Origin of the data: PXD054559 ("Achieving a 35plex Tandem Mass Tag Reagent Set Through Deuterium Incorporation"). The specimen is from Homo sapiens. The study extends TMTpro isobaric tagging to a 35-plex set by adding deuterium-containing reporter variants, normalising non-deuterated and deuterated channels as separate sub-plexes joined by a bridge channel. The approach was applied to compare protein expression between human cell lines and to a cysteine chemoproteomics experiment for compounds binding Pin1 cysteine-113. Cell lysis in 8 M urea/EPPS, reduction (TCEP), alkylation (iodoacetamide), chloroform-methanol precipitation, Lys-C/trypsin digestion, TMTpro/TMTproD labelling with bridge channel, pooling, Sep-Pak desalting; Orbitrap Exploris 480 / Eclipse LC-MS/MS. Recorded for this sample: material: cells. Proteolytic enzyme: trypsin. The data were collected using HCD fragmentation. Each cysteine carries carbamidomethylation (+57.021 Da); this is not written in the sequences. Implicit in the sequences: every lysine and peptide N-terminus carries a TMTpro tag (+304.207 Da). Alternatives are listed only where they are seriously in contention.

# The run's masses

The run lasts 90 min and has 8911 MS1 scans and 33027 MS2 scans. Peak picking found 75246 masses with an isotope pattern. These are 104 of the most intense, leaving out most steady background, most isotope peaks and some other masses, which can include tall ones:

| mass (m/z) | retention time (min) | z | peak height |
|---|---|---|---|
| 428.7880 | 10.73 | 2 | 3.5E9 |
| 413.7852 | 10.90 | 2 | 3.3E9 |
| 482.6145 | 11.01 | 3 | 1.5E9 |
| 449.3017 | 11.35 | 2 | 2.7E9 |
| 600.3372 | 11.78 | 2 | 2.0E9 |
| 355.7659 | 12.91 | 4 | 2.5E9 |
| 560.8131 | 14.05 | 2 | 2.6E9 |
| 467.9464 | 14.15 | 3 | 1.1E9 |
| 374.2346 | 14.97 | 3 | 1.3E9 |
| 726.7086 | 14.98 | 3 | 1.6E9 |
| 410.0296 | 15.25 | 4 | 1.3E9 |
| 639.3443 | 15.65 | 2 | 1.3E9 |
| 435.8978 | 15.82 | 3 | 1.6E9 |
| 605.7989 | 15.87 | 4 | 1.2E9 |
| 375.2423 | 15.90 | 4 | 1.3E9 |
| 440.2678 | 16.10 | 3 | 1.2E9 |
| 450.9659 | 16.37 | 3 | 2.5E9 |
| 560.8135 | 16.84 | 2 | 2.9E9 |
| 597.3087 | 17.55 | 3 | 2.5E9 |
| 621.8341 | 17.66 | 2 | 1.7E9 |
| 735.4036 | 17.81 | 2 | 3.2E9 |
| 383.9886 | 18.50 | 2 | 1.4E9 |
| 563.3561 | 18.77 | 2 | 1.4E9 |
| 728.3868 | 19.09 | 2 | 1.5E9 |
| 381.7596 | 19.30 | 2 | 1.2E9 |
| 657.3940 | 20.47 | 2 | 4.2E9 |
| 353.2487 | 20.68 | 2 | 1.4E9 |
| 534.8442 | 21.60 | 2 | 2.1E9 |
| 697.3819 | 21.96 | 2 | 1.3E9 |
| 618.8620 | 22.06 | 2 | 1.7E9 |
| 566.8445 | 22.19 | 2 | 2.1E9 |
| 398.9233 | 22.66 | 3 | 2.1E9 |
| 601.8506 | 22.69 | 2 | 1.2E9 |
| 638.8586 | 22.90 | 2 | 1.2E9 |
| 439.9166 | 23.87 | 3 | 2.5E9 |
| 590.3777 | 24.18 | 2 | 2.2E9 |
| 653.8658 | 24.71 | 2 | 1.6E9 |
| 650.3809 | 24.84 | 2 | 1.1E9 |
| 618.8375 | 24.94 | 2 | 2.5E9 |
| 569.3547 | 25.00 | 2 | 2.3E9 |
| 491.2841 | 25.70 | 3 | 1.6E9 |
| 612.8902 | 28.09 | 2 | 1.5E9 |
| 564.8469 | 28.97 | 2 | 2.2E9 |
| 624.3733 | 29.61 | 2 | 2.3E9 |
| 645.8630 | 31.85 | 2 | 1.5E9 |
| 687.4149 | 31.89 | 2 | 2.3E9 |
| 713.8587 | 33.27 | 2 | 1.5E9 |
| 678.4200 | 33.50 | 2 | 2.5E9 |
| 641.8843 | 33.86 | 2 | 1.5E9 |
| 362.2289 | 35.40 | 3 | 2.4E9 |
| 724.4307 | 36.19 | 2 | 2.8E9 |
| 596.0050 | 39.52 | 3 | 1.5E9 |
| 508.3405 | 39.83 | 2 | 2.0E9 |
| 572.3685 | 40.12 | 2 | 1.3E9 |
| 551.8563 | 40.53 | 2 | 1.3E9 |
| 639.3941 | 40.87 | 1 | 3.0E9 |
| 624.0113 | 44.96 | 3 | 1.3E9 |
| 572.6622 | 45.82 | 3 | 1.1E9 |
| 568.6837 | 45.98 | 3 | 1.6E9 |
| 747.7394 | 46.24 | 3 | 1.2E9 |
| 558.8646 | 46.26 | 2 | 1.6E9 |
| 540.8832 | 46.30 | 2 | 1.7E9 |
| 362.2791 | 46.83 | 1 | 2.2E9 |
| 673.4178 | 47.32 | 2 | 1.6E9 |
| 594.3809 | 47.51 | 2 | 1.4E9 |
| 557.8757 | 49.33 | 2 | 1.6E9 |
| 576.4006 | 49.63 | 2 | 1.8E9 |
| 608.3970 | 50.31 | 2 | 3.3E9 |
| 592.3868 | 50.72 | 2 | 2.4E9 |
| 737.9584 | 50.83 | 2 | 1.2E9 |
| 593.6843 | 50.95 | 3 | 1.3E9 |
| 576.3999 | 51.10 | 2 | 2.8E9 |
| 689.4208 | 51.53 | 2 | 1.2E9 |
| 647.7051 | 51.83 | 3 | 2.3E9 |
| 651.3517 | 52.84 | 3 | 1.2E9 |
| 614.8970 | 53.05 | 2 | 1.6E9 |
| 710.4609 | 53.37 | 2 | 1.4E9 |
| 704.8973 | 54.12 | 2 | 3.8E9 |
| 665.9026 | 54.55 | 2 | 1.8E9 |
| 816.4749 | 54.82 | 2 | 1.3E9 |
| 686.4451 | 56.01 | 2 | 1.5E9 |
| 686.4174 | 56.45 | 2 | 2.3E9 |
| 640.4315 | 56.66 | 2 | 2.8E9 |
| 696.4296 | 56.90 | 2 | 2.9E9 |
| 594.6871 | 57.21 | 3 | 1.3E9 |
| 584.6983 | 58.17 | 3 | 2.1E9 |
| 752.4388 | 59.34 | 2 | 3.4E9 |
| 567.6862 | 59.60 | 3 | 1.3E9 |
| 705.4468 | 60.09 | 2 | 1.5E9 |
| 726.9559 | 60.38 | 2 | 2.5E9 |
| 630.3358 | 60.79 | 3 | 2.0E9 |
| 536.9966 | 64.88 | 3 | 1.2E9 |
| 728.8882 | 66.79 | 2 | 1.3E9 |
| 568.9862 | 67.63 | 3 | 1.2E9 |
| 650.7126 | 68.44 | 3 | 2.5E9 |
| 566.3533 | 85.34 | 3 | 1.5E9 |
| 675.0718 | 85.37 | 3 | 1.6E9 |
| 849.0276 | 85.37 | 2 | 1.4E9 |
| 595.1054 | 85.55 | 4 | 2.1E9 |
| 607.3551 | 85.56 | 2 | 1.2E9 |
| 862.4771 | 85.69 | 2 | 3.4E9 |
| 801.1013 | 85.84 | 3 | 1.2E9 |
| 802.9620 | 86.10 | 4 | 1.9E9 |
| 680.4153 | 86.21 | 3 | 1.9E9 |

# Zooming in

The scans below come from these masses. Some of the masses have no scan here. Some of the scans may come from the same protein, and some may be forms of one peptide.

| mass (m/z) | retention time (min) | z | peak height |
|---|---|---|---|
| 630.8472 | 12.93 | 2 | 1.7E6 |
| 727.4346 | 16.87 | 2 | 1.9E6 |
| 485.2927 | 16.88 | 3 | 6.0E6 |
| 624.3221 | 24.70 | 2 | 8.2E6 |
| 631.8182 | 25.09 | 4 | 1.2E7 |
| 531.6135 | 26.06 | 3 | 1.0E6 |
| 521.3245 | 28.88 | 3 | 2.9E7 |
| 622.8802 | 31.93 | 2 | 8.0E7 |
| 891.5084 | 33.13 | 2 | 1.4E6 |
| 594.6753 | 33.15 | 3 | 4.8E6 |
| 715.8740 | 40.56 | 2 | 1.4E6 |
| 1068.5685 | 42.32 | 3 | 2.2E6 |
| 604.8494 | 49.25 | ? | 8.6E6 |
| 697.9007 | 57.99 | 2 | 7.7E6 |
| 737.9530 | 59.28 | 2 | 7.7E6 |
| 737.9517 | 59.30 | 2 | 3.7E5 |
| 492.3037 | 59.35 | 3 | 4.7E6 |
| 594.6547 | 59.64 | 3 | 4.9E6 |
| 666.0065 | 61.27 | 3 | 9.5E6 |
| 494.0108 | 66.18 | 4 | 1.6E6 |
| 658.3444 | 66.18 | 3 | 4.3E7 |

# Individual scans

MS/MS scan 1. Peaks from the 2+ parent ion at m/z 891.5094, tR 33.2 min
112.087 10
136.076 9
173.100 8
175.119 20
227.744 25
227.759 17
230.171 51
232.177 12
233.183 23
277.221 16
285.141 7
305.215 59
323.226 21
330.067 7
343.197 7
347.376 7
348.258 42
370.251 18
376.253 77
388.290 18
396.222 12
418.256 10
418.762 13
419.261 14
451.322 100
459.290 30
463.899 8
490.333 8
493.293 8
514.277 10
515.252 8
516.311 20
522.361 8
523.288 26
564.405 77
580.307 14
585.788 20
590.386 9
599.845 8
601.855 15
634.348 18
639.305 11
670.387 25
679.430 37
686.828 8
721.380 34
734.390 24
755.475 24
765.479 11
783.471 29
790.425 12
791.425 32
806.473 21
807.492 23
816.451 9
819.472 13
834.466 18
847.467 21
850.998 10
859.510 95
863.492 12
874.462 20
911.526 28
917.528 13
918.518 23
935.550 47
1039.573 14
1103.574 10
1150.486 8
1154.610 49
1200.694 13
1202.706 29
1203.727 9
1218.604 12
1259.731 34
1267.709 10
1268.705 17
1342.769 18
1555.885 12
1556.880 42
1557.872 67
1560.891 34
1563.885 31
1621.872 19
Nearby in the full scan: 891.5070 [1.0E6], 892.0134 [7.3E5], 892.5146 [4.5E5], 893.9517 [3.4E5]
Plausible peptides:
#1 AM[Oxidation]GPGIQQDIK: 0.99
Peak assignments: [(451.322, "y1"), (859.510, "precursor-CH4SO++"), (564.405, "y2"), (376.253, "b1"), (305.215, "whole tag"), (1154.610, "b9-CH4SO"), (935.550, "y5"), (348.258, "a1"), (679.430, "y3"), (1259.731, "y9"), (459.290, "b2-CH4SO"), (783.471, "b6-CH4SO"), (1202.706, "y8"), (911.526, "b7-CH4SO"), (523.288, "b2"), (670.387, "b5-CH4SO"), (734.390, "b5"), (918.518, "y5-NH3"), (807.492, "y4"), (847.467, "b6"), (516.311, "y6-NH3++"), (1342.769, "y10-CH4SO"), (601.855, "y8++"), (580.307, "b3"), (917.528, "y5-H2O"), (819.472, "a6"), (1218.604, "b9"), (396.222, "int. PGIQ"), (1103.574, "b8")]

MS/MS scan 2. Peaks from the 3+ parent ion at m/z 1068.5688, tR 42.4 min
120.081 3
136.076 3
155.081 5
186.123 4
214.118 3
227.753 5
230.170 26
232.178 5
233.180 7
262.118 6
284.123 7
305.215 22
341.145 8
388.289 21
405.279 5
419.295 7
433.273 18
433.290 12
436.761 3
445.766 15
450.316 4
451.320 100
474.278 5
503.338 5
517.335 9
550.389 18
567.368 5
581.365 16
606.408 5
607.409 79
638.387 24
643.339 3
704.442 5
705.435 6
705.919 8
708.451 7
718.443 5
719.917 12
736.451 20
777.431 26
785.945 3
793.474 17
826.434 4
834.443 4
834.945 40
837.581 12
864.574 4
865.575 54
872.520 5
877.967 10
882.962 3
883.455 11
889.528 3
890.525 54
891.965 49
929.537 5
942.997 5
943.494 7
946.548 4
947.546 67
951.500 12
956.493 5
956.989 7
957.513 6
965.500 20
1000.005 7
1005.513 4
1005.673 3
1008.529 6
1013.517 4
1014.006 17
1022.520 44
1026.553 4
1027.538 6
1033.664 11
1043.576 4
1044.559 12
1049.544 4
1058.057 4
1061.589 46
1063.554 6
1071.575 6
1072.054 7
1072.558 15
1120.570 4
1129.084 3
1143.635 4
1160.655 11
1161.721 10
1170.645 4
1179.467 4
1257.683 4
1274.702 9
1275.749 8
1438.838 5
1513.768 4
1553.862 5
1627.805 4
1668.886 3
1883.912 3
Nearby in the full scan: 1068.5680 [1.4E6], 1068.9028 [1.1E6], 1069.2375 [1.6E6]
Plausible peptides:
#1 QKPAQNYDDNFNVNGPGEGVK: 0.99
Peak assignments: [(451.320, "y1"), (607.409, "y3"), (947.546, "y7"), (890.525, "y6"), (865.575, "b2"), (891.965, "b10++"), (1061.589, "y8"), (1022.520, "b12++"), (834.945, "b9++"), (777.431, "b8++"), (638.387, "b6++"), (305.215, "whole tag"), (965.500, "b11++"), (736.451, "y4"), (433.273, "b1"), (550.389, "y2"), (793.474, "y5"), (1014.006, "b12-NH3++"), (581.365, "b5++"), (445.766, "y6++"), (1072.558, "b13++ isotope"), (433.290, "b2++"), (837.581, "a2"), (1044.559, "y8-NH3"), (719.917, "b7++"), (1160.655, "y9"), (1033.664, "b4"), (1161.721, "b5"), (517.335, "b4++"), (1274.702, "y10"), (341.145, "int. GPGE"), (1072.054, "b13++"), (284.123, "int. PGE"), (956.989, "b11-NH3++"), (262.118, "int. NF"), (929.537, "y7-H2O"), (1553.862, "b8"), (474.278, "y7++"), (155.081, "int. GP"), (872.520, "y6-H2O"), (405.279, "a1"), (1438.838, "b7"), (718.443, "y4-H2O"), (956.493, "b11-H2O++"), (1043.576, "y8-H2O"), (826.434, "b9-NH3++"), (1143.635, "y9-NH3"), (1257.683, "y10-NH3"), (1013.517, "b12-H2O++"), (186.123, "int. NV-CO"), (1120.570, "b14-NH3++"), (214.118, "int. NV"), (1668.886, "b9"), (436.761, "y6-H2O++"), (1005.673, "a4"), (120.081, "F immonium"), (882.962, "b10-H2O++"), (1129.084, "b14++"), (136.076, "Y immonium")]

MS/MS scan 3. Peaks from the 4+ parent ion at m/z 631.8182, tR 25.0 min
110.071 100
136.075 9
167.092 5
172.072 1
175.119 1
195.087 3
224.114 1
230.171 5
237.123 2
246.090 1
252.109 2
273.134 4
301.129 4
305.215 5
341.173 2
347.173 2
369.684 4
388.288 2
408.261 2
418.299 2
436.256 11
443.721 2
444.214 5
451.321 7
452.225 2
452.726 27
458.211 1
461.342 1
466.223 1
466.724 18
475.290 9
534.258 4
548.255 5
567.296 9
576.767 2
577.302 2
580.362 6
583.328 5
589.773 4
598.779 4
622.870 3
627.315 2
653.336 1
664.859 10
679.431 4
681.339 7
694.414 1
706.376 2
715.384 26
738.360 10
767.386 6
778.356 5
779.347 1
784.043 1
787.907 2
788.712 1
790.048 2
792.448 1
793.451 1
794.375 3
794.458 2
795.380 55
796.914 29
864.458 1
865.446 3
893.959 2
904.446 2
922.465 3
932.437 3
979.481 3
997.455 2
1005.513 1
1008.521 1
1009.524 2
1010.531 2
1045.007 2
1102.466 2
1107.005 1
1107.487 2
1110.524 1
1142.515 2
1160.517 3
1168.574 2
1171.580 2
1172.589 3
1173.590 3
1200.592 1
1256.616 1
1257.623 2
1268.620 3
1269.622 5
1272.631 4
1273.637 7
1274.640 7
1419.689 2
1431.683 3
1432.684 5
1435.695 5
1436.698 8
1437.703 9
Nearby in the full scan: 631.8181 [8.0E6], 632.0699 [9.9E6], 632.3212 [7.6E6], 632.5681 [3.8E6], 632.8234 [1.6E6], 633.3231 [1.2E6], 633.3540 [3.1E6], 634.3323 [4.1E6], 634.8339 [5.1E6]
Plausible peptides:
#1 MMNGGHYTYSENRVEK: 0.99
Peak assignments: [(110.071, "H immonium"), (795.380, "b5"), (796.914, "y10++"), (715.384, "y9++"), (466.724, "b6++"), (436.256, "b1"), (738.360, "b4"), (664.859, "y8++"), (567.296, "b2"), (475.290, "y5++"), (136.075, "Y immonium"), (681.339, "b3"), (451.321, "y1"), (580.362, "y2"), (767.386, "a5"), (778.356, "b5-NH3"), (305.215, "whole tag"), (167.092, "int. GH-CO"), (583.328, "y7++"), (548.255, "b7++"), (679.431, "y3"), (273.134, "int. HY-CO"), (589.773, "b8-H2O++"), (598.779, "b8++"), (301.129, "int. HY"), (922.465, "y13++"), (865.446, "y11++"), (932.437, "b6"), (979.481, "y14++"), (195.087, "int. GH"), (1045.007, "y15++"), (787.907, "y10-H2O++"), (408.261, "a1"), (577.302, "y11+++"), (706.376, "y9-H2O++"), (904.446, "a6"), (893.959, "y12++"), (252.109, "int. GGH"), (627.315, "precursor-H2O++++"), (779.347, "b11-H2O++"), (172.072, "int. NG"), (246.090, "int. MN"), (458.211, "b6-NH3++")]

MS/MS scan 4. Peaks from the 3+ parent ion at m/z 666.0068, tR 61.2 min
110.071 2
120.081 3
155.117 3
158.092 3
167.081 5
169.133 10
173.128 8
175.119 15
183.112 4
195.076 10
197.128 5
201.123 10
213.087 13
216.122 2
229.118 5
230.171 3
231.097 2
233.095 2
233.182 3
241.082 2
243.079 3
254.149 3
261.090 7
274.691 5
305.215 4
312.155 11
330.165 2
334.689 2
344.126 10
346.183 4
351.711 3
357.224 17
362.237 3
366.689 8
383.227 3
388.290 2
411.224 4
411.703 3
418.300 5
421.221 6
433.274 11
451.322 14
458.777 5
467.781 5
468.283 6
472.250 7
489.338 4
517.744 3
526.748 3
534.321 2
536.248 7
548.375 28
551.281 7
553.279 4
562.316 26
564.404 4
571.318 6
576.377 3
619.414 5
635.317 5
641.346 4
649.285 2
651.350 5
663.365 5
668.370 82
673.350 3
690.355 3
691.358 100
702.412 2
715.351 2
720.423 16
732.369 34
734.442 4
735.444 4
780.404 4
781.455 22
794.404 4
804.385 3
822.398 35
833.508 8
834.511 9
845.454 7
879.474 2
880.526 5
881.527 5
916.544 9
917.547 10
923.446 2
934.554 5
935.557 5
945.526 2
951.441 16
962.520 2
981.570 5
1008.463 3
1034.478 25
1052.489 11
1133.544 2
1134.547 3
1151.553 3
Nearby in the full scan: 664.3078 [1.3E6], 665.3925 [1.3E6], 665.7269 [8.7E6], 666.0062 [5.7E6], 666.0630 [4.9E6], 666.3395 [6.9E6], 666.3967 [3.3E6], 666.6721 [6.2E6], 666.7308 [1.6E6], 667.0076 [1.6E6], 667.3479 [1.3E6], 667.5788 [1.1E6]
Plausible peptides:
#1 GAEEMETVIPVDVM[Oxidation]R: 0.99
Peak assignments: [(691.358, "b4"), (668.370, "y6-CH4SO"), (822.398, "b5"), (732.369, "y6"), (562.316, "b3"), (1034.478, "b7-H2O"), (781.455, "y7-CH4SO"), (357.224, "y3-CH4SO"), (951.441, "b6"), (175.119, "y1"), (312.155, "int. PVD"), (433.274, "b2"), (1052.489, "b7"), (366.689, "y6++"), (536.248, "y4"), (472.250, "y4-CH4SO"), (845.454, "y7"), (421.221, "y3"), (571.318, "y5-CH4SO"), (663.365, "a4"), (635.317, "y5"), (881.527, "y8-CH4SO isotope"), (981.570, "y9-CH4SO"), (880.526, "y8-CH4SO"), (305.215, "whole tag"), (794.404, "a5"), (411.224, "int. PVDV"), (673.350, "b4-H2O"), (362.237, "b1"), (1134.547, "b8-H2O isotope"), (804.385, "b5-H2O"), (158.092, "y1-NH3"), (1151.553, "b8"), (334.689, "y6-CH4SO++"), (923.446, "a6"), (1133.544, "b8-H2O"), (534.321, "a3"), (330.165, "int. ETV")]

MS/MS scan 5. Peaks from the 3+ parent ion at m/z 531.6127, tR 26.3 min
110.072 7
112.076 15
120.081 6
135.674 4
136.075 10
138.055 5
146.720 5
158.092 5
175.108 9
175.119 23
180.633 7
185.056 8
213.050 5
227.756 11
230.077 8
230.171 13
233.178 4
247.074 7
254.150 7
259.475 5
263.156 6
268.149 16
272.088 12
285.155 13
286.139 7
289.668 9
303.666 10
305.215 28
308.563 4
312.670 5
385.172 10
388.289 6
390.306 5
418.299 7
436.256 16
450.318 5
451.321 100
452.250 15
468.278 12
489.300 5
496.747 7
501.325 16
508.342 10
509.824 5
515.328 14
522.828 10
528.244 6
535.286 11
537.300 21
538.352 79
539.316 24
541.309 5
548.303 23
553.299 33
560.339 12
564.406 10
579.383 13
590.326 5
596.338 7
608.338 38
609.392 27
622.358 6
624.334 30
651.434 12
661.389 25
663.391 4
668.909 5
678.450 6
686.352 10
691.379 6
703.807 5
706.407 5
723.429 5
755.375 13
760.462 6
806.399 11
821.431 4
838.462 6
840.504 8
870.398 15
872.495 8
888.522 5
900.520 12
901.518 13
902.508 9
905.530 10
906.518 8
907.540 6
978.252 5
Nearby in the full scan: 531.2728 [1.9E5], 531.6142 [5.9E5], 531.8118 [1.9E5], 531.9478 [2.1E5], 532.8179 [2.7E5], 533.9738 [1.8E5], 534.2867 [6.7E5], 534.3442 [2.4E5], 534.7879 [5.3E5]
Plausible peptides:
#1 M[Oxidation]TAMDNASK: 0.90
#2 MTAM[Oxidation]DNASK: 0.05
Peak assignments under the best match: [(451.321, "y1"), (538.352, "y2"), (553.299, "b2"), (624.334, "b3"), (305.215, "whole tag"), (609.392, "y3"), (870.398, "b5"), (452.250, "b1"), (755.375, "b4"), (560.339, "b3-CH4SO"), (535.286, "b2-H2O"), (806.399, "b5-CH4SO"), (596.338, "a3"), (691.379, "b4-CH4SO"), (838.462, "y5"), (489.300, "b2-CH4SO"), (706.407, "y4-NH3"), (723.429, "y4"), (821.431, "y5-NH3")]

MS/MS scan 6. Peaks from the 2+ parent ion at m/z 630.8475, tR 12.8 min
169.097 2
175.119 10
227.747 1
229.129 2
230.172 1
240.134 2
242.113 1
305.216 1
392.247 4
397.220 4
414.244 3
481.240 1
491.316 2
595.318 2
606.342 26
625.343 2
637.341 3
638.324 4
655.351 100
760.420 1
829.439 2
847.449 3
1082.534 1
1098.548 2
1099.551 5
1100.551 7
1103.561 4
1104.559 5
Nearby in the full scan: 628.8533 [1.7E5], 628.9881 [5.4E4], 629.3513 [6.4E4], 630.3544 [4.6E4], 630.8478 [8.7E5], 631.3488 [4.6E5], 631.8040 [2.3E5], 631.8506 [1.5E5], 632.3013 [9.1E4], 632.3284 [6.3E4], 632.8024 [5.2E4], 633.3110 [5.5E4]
Plausible peptides:
#1 SVDPGSPAAR: 0.99
Peak assignments: [(655.351, "y7"), (606.342, "b3"), (175.119, "y1"), (397.220, "y4-NH3"), (392.247, "b1"), (638.324, "y7-NH3"), (847.449, "b6"), (637.341, "y7-H2O"), (414.244, "y4"), (240.134, "int. PAA"), (829.439, "b6-H2O"), (491.316, "b2"), (169.097, "int. PA"), (229.129, "y2-NH3"), (760.420, "b5"), (481.240, "int. PGSPAA"), (305.216, "whole tag"), (242.113, "int. PGS")]

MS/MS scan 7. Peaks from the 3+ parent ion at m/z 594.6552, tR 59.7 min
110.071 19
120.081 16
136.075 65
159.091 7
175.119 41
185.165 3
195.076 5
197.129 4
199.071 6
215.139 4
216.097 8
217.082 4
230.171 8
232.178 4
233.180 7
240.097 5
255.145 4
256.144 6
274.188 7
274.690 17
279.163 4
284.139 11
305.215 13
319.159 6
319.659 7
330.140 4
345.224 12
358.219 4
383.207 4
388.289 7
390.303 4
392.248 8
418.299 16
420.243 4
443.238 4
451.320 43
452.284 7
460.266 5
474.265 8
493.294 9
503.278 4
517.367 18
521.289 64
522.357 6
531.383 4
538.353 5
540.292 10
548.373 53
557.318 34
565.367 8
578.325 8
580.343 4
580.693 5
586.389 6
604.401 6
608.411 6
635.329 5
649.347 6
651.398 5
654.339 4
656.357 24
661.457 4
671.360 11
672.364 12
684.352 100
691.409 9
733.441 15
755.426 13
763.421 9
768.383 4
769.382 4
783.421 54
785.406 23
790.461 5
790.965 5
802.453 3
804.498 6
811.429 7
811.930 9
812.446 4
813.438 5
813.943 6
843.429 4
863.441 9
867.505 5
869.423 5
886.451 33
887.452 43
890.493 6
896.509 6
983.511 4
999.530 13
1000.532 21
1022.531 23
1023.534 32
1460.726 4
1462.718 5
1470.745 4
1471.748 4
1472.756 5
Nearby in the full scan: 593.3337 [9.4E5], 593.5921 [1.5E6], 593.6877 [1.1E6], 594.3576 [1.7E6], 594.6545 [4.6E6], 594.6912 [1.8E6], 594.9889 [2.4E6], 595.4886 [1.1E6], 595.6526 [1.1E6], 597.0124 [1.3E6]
Plausible peptides:
#1 SEYVITNNPWVR: 0.99
Peak assignments: [(684.352, "b3"), (136.075, "Y immonium"), (521.289, "b2"), (783.421, "b4"), (175.119, "y1"), (557.318, "y4"), (886.451, "y7"), (656.357, "a3"), (785.406, "y6"), (999.530, "y8"), (305.215, "whole tag"), (755.426, "a4"), (671.360, "y5"), (284.139, "int. PW"), (540.292, "y4-NH3"), (493.294, "a2"), (392.248, "b1"), (216.097, "int. TN"), (274.188, "y2"), (159.091, "W immonium"), (256.144, "int. PW-CO"), (896.509, "b5"), (460.266, "y3"), (869.423, "y7-NH3"), (330.140, "int. TNN"), (279.163, "y4++"), (654.339, "y5-NH3"), (215.139, "int. IT"), (768.383, "y6-NH3"), (443.238, "y3-NH3"), (383.207, "int. PWV"), (197.129, "int. IT-H2O"), (503.278, "b2-H2O")]

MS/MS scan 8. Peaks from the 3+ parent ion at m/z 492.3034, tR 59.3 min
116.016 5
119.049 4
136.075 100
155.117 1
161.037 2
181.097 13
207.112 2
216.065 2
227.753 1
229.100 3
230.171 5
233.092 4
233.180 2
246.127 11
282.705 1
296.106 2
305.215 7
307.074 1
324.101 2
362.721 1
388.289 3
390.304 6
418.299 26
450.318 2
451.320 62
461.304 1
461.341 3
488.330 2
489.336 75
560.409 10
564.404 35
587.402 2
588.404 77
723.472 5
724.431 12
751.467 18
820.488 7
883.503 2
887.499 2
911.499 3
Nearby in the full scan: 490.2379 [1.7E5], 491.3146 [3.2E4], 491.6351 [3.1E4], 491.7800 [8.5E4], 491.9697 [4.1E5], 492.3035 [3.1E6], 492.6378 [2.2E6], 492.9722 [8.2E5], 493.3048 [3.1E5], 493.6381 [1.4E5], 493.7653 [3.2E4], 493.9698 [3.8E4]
Plausible peptides:
#1 LAVYCLK: 0.99
Peak assignments: [(136.075, "Y immonium"), (588.404, "b3"), (489.336, "b2"), (451.320, "y1"), (564.404, "y2"), (418.299, "b1"), (751.467, "b4"), (724.431, "y3"), (560.409, "a3"), (305.215, "whole tag"), (390.304, "a1"), (723.472, "a4"), (461.341, "a2"), (911.499, "b5"), (324.101, "int. YC"), (883.503, "a5"), (887.499, "y4"), (296.106, "int. YC-CO"), (282.705, "y2++"), (362.721, "y3++")]

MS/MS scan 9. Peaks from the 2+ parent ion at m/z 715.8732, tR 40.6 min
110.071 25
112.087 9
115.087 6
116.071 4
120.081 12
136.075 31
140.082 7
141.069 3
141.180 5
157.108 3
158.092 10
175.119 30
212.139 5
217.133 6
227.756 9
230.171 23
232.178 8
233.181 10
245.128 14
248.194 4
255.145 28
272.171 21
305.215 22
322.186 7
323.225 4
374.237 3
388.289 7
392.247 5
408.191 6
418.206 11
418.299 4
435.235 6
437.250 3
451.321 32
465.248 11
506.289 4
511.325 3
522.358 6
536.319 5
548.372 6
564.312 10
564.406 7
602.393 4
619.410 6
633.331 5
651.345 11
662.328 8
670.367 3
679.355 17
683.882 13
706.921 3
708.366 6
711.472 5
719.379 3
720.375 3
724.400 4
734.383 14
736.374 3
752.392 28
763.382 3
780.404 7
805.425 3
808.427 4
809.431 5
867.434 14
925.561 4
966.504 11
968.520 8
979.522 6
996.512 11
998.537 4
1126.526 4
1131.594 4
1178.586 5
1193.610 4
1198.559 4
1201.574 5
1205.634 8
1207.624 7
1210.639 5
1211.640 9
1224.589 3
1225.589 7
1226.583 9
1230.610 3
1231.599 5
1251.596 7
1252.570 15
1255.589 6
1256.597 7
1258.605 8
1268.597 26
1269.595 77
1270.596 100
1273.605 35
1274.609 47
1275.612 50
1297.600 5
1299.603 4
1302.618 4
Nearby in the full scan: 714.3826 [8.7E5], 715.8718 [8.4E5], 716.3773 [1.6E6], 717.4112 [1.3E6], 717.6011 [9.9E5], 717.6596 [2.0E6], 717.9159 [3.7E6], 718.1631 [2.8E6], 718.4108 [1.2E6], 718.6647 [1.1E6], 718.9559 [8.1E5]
Plausible peptides:
#1 CVSTPFYPR: 0.99
Peak assignments: [(136.075, "Y immonium"), (175.119, "y1"), (255.145, "y2-NH3"), (752.392, "b4"), (305.215, "whole tag"), (272.171, "y2"), (679.355, "y5"), (734.383, "b4-H2O"), (867.434, "y7"), (120.081, "F immonium"), (996.512, "b6"), (418.206, "y3-NH3"), (651.345, "b3"), (465.248, "b1"), (966.504, "y8"), (158.092, "y1-NH3"), (564.312, "b2"), (112.087, "R-NH3 immonium"), (662.328, "y5-NH3"), (968.520, "a6"), (780.404, "y6"), (408.191, "int. PFY"), (435.235, "y3"), (536.319, "a2"), (633.331, "b3-H2O"), (724.400, "a4"), (157.108, "y1-H2O"), (437.250, "a1"), (763.382, "y6-NH3")]

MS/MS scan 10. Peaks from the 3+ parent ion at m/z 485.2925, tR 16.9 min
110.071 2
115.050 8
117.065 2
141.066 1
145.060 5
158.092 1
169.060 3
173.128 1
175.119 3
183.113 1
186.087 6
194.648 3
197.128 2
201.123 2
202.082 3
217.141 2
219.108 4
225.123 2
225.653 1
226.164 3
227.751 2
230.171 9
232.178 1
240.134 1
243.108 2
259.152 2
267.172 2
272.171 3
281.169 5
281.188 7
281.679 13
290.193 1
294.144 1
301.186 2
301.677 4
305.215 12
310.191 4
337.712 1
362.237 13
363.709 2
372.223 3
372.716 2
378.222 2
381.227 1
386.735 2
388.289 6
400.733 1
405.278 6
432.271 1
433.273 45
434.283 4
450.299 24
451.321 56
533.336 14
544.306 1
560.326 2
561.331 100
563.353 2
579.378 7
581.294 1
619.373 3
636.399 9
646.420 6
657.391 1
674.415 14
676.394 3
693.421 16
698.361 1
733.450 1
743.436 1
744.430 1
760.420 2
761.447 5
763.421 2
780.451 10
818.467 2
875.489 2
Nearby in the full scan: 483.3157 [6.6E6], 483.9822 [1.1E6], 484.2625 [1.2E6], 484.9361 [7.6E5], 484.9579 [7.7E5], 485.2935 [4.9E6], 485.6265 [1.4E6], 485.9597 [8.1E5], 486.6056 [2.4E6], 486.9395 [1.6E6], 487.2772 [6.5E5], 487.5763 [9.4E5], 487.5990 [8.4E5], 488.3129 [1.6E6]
Plausible peptides:
#1 GAQLSGGQK: 0.99
Peak assignments: [(561.331, "b3"), (451.321, "y1"), (433.273, "b2"), (693.421, "y4"), (674.415, "b4"), (533.336, "a3"), (362.237, "b1"), (281.679, "y2-NH3++"), (305.215, "whole tag"), (780.451, "y5"), (636.399, "y3"), (115.050, "int. GG"), (579.378, "y2"), (186.087, "int. GQ"), (405.278, "a2"), (646.420, "a4"), (761.447, "b5"), (145.060, "int. SG"), (310.191, "y3-NH3++"), (226.164, "y1++"), (676.394, "y4-NH3"), (202.082, "int. SGG"), (619.373, "y3-NH3"), (818.467, "b6"), (243.108, "int. GGQ"), (763.421, "y5-NH3"), (201.123, "int. LS"), (875.489, "b7"), (117.065, "int. SG-CO"), (173.128, "int. LS-CO"), (657.391, "b4-NH3"), (743.436, "b5-H2O"), (290.193, "y2++"), (733.450, "a5"), (183.113, "int. LS-H2O"), (544.306, "b3-NH3"), (158.092, "int. GQ-CO")]

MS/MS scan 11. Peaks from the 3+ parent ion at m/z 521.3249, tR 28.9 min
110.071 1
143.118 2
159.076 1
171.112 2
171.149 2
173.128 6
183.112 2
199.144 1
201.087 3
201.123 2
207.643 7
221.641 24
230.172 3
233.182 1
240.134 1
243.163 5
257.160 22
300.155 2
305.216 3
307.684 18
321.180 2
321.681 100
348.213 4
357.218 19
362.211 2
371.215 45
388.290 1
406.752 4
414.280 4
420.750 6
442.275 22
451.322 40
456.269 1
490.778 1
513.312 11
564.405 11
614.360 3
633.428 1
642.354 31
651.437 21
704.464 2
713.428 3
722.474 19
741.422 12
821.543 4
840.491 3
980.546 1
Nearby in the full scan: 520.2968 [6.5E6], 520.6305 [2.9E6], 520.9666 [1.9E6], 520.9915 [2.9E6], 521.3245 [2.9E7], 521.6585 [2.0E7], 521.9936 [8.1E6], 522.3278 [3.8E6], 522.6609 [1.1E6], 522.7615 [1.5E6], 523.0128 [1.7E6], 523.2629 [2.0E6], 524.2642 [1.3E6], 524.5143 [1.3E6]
Plausible peptides:
#1 HAEVVASIK: 0.99
Peak assignments: [(321.681, "b3++"), (371.215, "b4++"), (451.322, "y1"), (642.354, "b3"), (221.641, "b1++"), (257.160, "b2++"), (442.275, "b1"), (651.437, "y3"), (722.474, "y4"), (741.422, "b4"), (564.405, "y2"), (513.312, "b2"), (173.128, "int. SI-CO"), (420.750, "b5++"), (414.280, "a1"), (821.543, "y5"), (201.087, "int. AE"), (305.216, "whole tag"), (713.428, "a4"), (614.360, "a3"), (840.491, "b5"), (171.149, "int. VV-CO"), (183.112, "int. SI-H2O"), (704.464, "y4-H2O"), (362.211, "b4-H2O++"), (143.118, "int. VA-CO"), (171.112, "int. VA"), (201.123, "int. SI"), (300.155, "int. AEV"), (110.071, "H immonium"), (159.076, "int. AS"), (199.144, "int. VV"), (490.778, "b7-H2O++"), (980.546, "b7-H2O"), (456.269, "b6++"), (633.428, "y3-H2O")]

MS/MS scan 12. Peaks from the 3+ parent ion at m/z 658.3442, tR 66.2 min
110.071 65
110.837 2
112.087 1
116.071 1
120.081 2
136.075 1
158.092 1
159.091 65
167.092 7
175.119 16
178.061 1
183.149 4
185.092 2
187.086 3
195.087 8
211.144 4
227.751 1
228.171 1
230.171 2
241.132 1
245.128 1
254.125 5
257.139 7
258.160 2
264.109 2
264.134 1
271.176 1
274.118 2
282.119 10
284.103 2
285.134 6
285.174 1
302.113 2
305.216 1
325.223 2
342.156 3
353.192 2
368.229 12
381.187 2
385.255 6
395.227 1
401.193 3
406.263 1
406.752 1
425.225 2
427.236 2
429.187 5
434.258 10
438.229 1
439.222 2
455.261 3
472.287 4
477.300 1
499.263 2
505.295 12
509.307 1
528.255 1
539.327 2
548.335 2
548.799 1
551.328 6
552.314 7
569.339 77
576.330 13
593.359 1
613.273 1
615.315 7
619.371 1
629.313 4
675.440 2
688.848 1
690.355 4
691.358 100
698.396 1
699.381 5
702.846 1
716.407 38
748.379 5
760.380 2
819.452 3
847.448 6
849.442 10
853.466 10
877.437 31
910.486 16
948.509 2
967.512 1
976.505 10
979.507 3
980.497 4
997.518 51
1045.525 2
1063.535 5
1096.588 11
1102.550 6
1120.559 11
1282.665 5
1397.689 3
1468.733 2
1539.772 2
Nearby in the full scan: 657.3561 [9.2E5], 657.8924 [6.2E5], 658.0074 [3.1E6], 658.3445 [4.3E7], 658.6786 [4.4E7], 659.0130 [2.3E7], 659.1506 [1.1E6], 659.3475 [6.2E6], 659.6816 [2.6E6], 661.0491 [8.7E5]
Plausible peptides:
#1 EAADWVSGHFPSPIR: 0.99
Peak assignments: [(691.358, "b4"), (569.339, "y5"), (159.091, "W immonium"), (110.071, "H immonium"), (997.518, "y9"), (716.407, "y6"), (877.437, "b5"), (910.486, "y8"), (175.119, "y1"), (576.330, "b3"), (505.295, "b2"), (368.229, "y3-NH3"), (1096.588, "y10"), (1120.559, "b8"), (434.258, "b1"), (282.119, "int. SGH"), (849.442, "a5"), (853.466, "y7"), (976.505, "b6"), (195.087, "int. GH"), (167.092, "int. GH-CO"), (552.314, "y5-NH3"), (257.139, "int. HF-CO"), (385.255, "y3"), (551.328, "y5-H2O"), (285.134, "int. HF"), (1102.550, "b8-H2O"), (1063.535, "b7"), (1282.665, "y11"), (699.381, "y6-NH3"), (429.187, "int. SGHF"), (183.149, "int. PI-CO"), (472.287, "y4"), (980.497, "y9-NH3"), (629.313, "b9++"), (211.144, "int. PI"), (342.156, "int. GHF"), (455.261, "y4-NH3"), (1397.689, "y12"), (979.507, "y9-H2O"), (1468.733, "y13"), (1045.525, "b7-H2O"), (427.236, "y7++"), (264.109, "int. SGH-H2O"), (120.081, "F immonium"), (1539.772, "y14"), (274.118, "int. DW-CO"), (302.113, "int. DW"), (948.509, "a6"), (381.187, "int. VSGH"), (185.092, "int. PS"), (548.335, "a3"), (499.263, "y9++"), (395.227, "int. PSPI"), (477.300, "a2"), (158.092, "y1-NH3"), (702.846, "b10++"), (305.216, "whole tag"), (406.263, "a1"), (285.174, "y5++"), (548.799, "y10++"), (271.176, "y2-NH3"), (112.087, "R-NH3 immonium"), (698.396, "y6-H2O"), (245.128, "int. FP")]

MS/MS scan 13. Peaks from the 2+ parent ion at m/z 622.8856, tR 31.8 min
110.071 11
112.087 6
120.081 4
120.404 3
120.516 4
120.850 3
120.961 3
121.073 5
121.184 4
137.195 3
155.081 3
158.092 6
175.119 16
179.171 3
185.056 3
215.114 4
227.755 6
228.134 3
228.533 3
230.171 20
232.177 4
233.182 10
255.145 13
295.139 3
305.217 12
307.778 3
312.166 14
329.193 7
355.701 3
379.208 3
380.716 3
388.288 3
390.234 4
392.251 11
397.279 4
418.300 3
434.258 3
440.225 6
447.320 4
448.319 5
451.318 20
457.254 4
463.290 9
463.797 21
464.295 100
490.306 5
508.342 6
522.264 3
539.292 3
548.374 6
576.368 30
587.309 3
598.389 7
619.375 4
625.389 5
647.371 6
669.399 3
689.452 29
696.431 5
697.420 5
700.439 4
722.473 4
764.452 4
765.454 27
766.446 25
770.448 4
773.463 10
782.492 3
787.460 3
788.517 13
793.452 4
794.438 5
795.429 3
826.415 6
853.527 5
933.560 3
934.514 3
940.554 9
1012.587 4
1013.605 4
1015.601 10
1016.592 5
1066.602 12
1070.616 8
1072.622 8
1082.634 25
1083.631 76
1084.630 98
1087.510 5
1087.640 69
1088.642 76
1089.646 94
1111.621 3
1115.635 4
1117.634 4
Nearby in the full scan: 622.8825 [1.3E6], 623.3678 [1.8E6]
Plausible peptides:
#1 SALIVQGPR: 0.99
Peak assignments: [(576.368, "b3"), (689.452, "b4"), (765.454, "y7-NH3"), (175.119, "y1"), (312.166, "y3-NH3"), (255.145, "y2-NH3"), (788.517, "b5"), (305.217, "whole tag"), (392.251, "b1"), (463.290, "b2"), (329.193, "y3"), (158.092, "y1-NH3"), (112.087, "R-NH3 immonium"), (440.225, "y4-NH3"), (548.374, "a3"), (853.527, "y8"), (457.254, "y4"), (782.492, "y7"), (539.292, "y5-NH3"), (669.399, "y6")]

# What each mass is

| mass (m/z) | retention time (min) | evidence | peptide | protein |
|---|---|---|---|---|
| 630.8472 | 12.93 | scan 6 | SVDPGSPAAR | NHERF2 |
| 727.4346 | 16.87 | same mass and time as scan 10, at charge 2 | GAQLSGGQK | ABCB4 (or a close relative) |
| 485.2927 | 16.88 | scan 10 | GAQLSGGQK | ABCB4 (or a close relative) |
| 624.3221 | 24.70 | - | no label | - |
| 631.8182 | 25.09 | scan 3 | MMNGGHYTYSENRVEK | PARK7 |
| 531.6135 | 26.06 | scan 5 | M[Oxidation]TAMDNASK (site uncertain) | ATP5F1C |
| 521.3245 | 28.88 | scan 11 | HAEVVASIK | NHERF2 |
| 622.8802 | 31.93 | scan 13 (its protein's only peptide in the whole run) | SALIVQGPR | PACC1 (rests on one peptide) |
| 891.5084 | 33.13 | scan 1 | AM[Oxidation]GPGIQQDIK | MTOR |
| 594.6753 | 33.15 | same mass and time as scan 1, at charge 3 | AM[Oxidation]GPGIQQDIK | MTOR |
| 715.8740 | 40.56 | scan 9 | CVSTPFYPR | NBAS |
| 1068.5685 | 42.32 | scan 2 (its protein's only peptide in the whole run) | QKPAQNYDDNFNVNGPGEGVK | DNAJC21 (rests on one peptide) |
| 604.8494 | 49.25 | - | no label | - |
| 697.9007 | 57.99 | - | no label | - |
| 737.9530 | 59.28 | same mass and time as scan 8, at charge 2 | LAVYCLK | POLD1 |
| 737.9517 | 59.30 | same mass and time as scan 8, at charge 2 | LAVYCLK | POLD1 |
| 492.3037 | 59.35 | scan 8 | LAVYCLK | POLD1 |
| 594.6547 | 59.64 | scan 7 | SEYVITNNPWVR | NBAS |
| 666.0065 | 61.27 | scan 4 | GAEEMETVIPVDVM[Oxidation]R | PARK7 |
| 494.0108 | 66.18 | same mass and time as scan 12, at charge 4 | EAADWVSGHFPSPIR | POLD1 |
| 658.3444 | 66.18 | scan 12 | EAADWVSGHFPSPIR | POLD1 |

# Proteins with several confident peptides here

- Scans 3 and 4: 2 peptides of Parkinson disease protein 7 (PARK7, Q99497). These scans cover residues 13-27 and 133-148 of its 189 residues.
- Scans 6 and 11: 2 peptides of Na(+)/H(+) exchange regulatory cofactor NHE-RF2 (NHERF2, Q15599). These scans cover residues 178-187 and 209-217 of its 337 residues.
- Scans 7 and 9: 2 peptides of NBAS subunit of NRZ tethering complex (NBAS, A2RRP1). These scans cover residues 2188-2199 and 2303-2311 of its 2371 residues.
- Scans 8 and 12: 2 peptides of DNA polymerase delta catalytic subunit (POLD1, P28340). These scans cover residues 508-514 and 777-791 of its 1107 residues.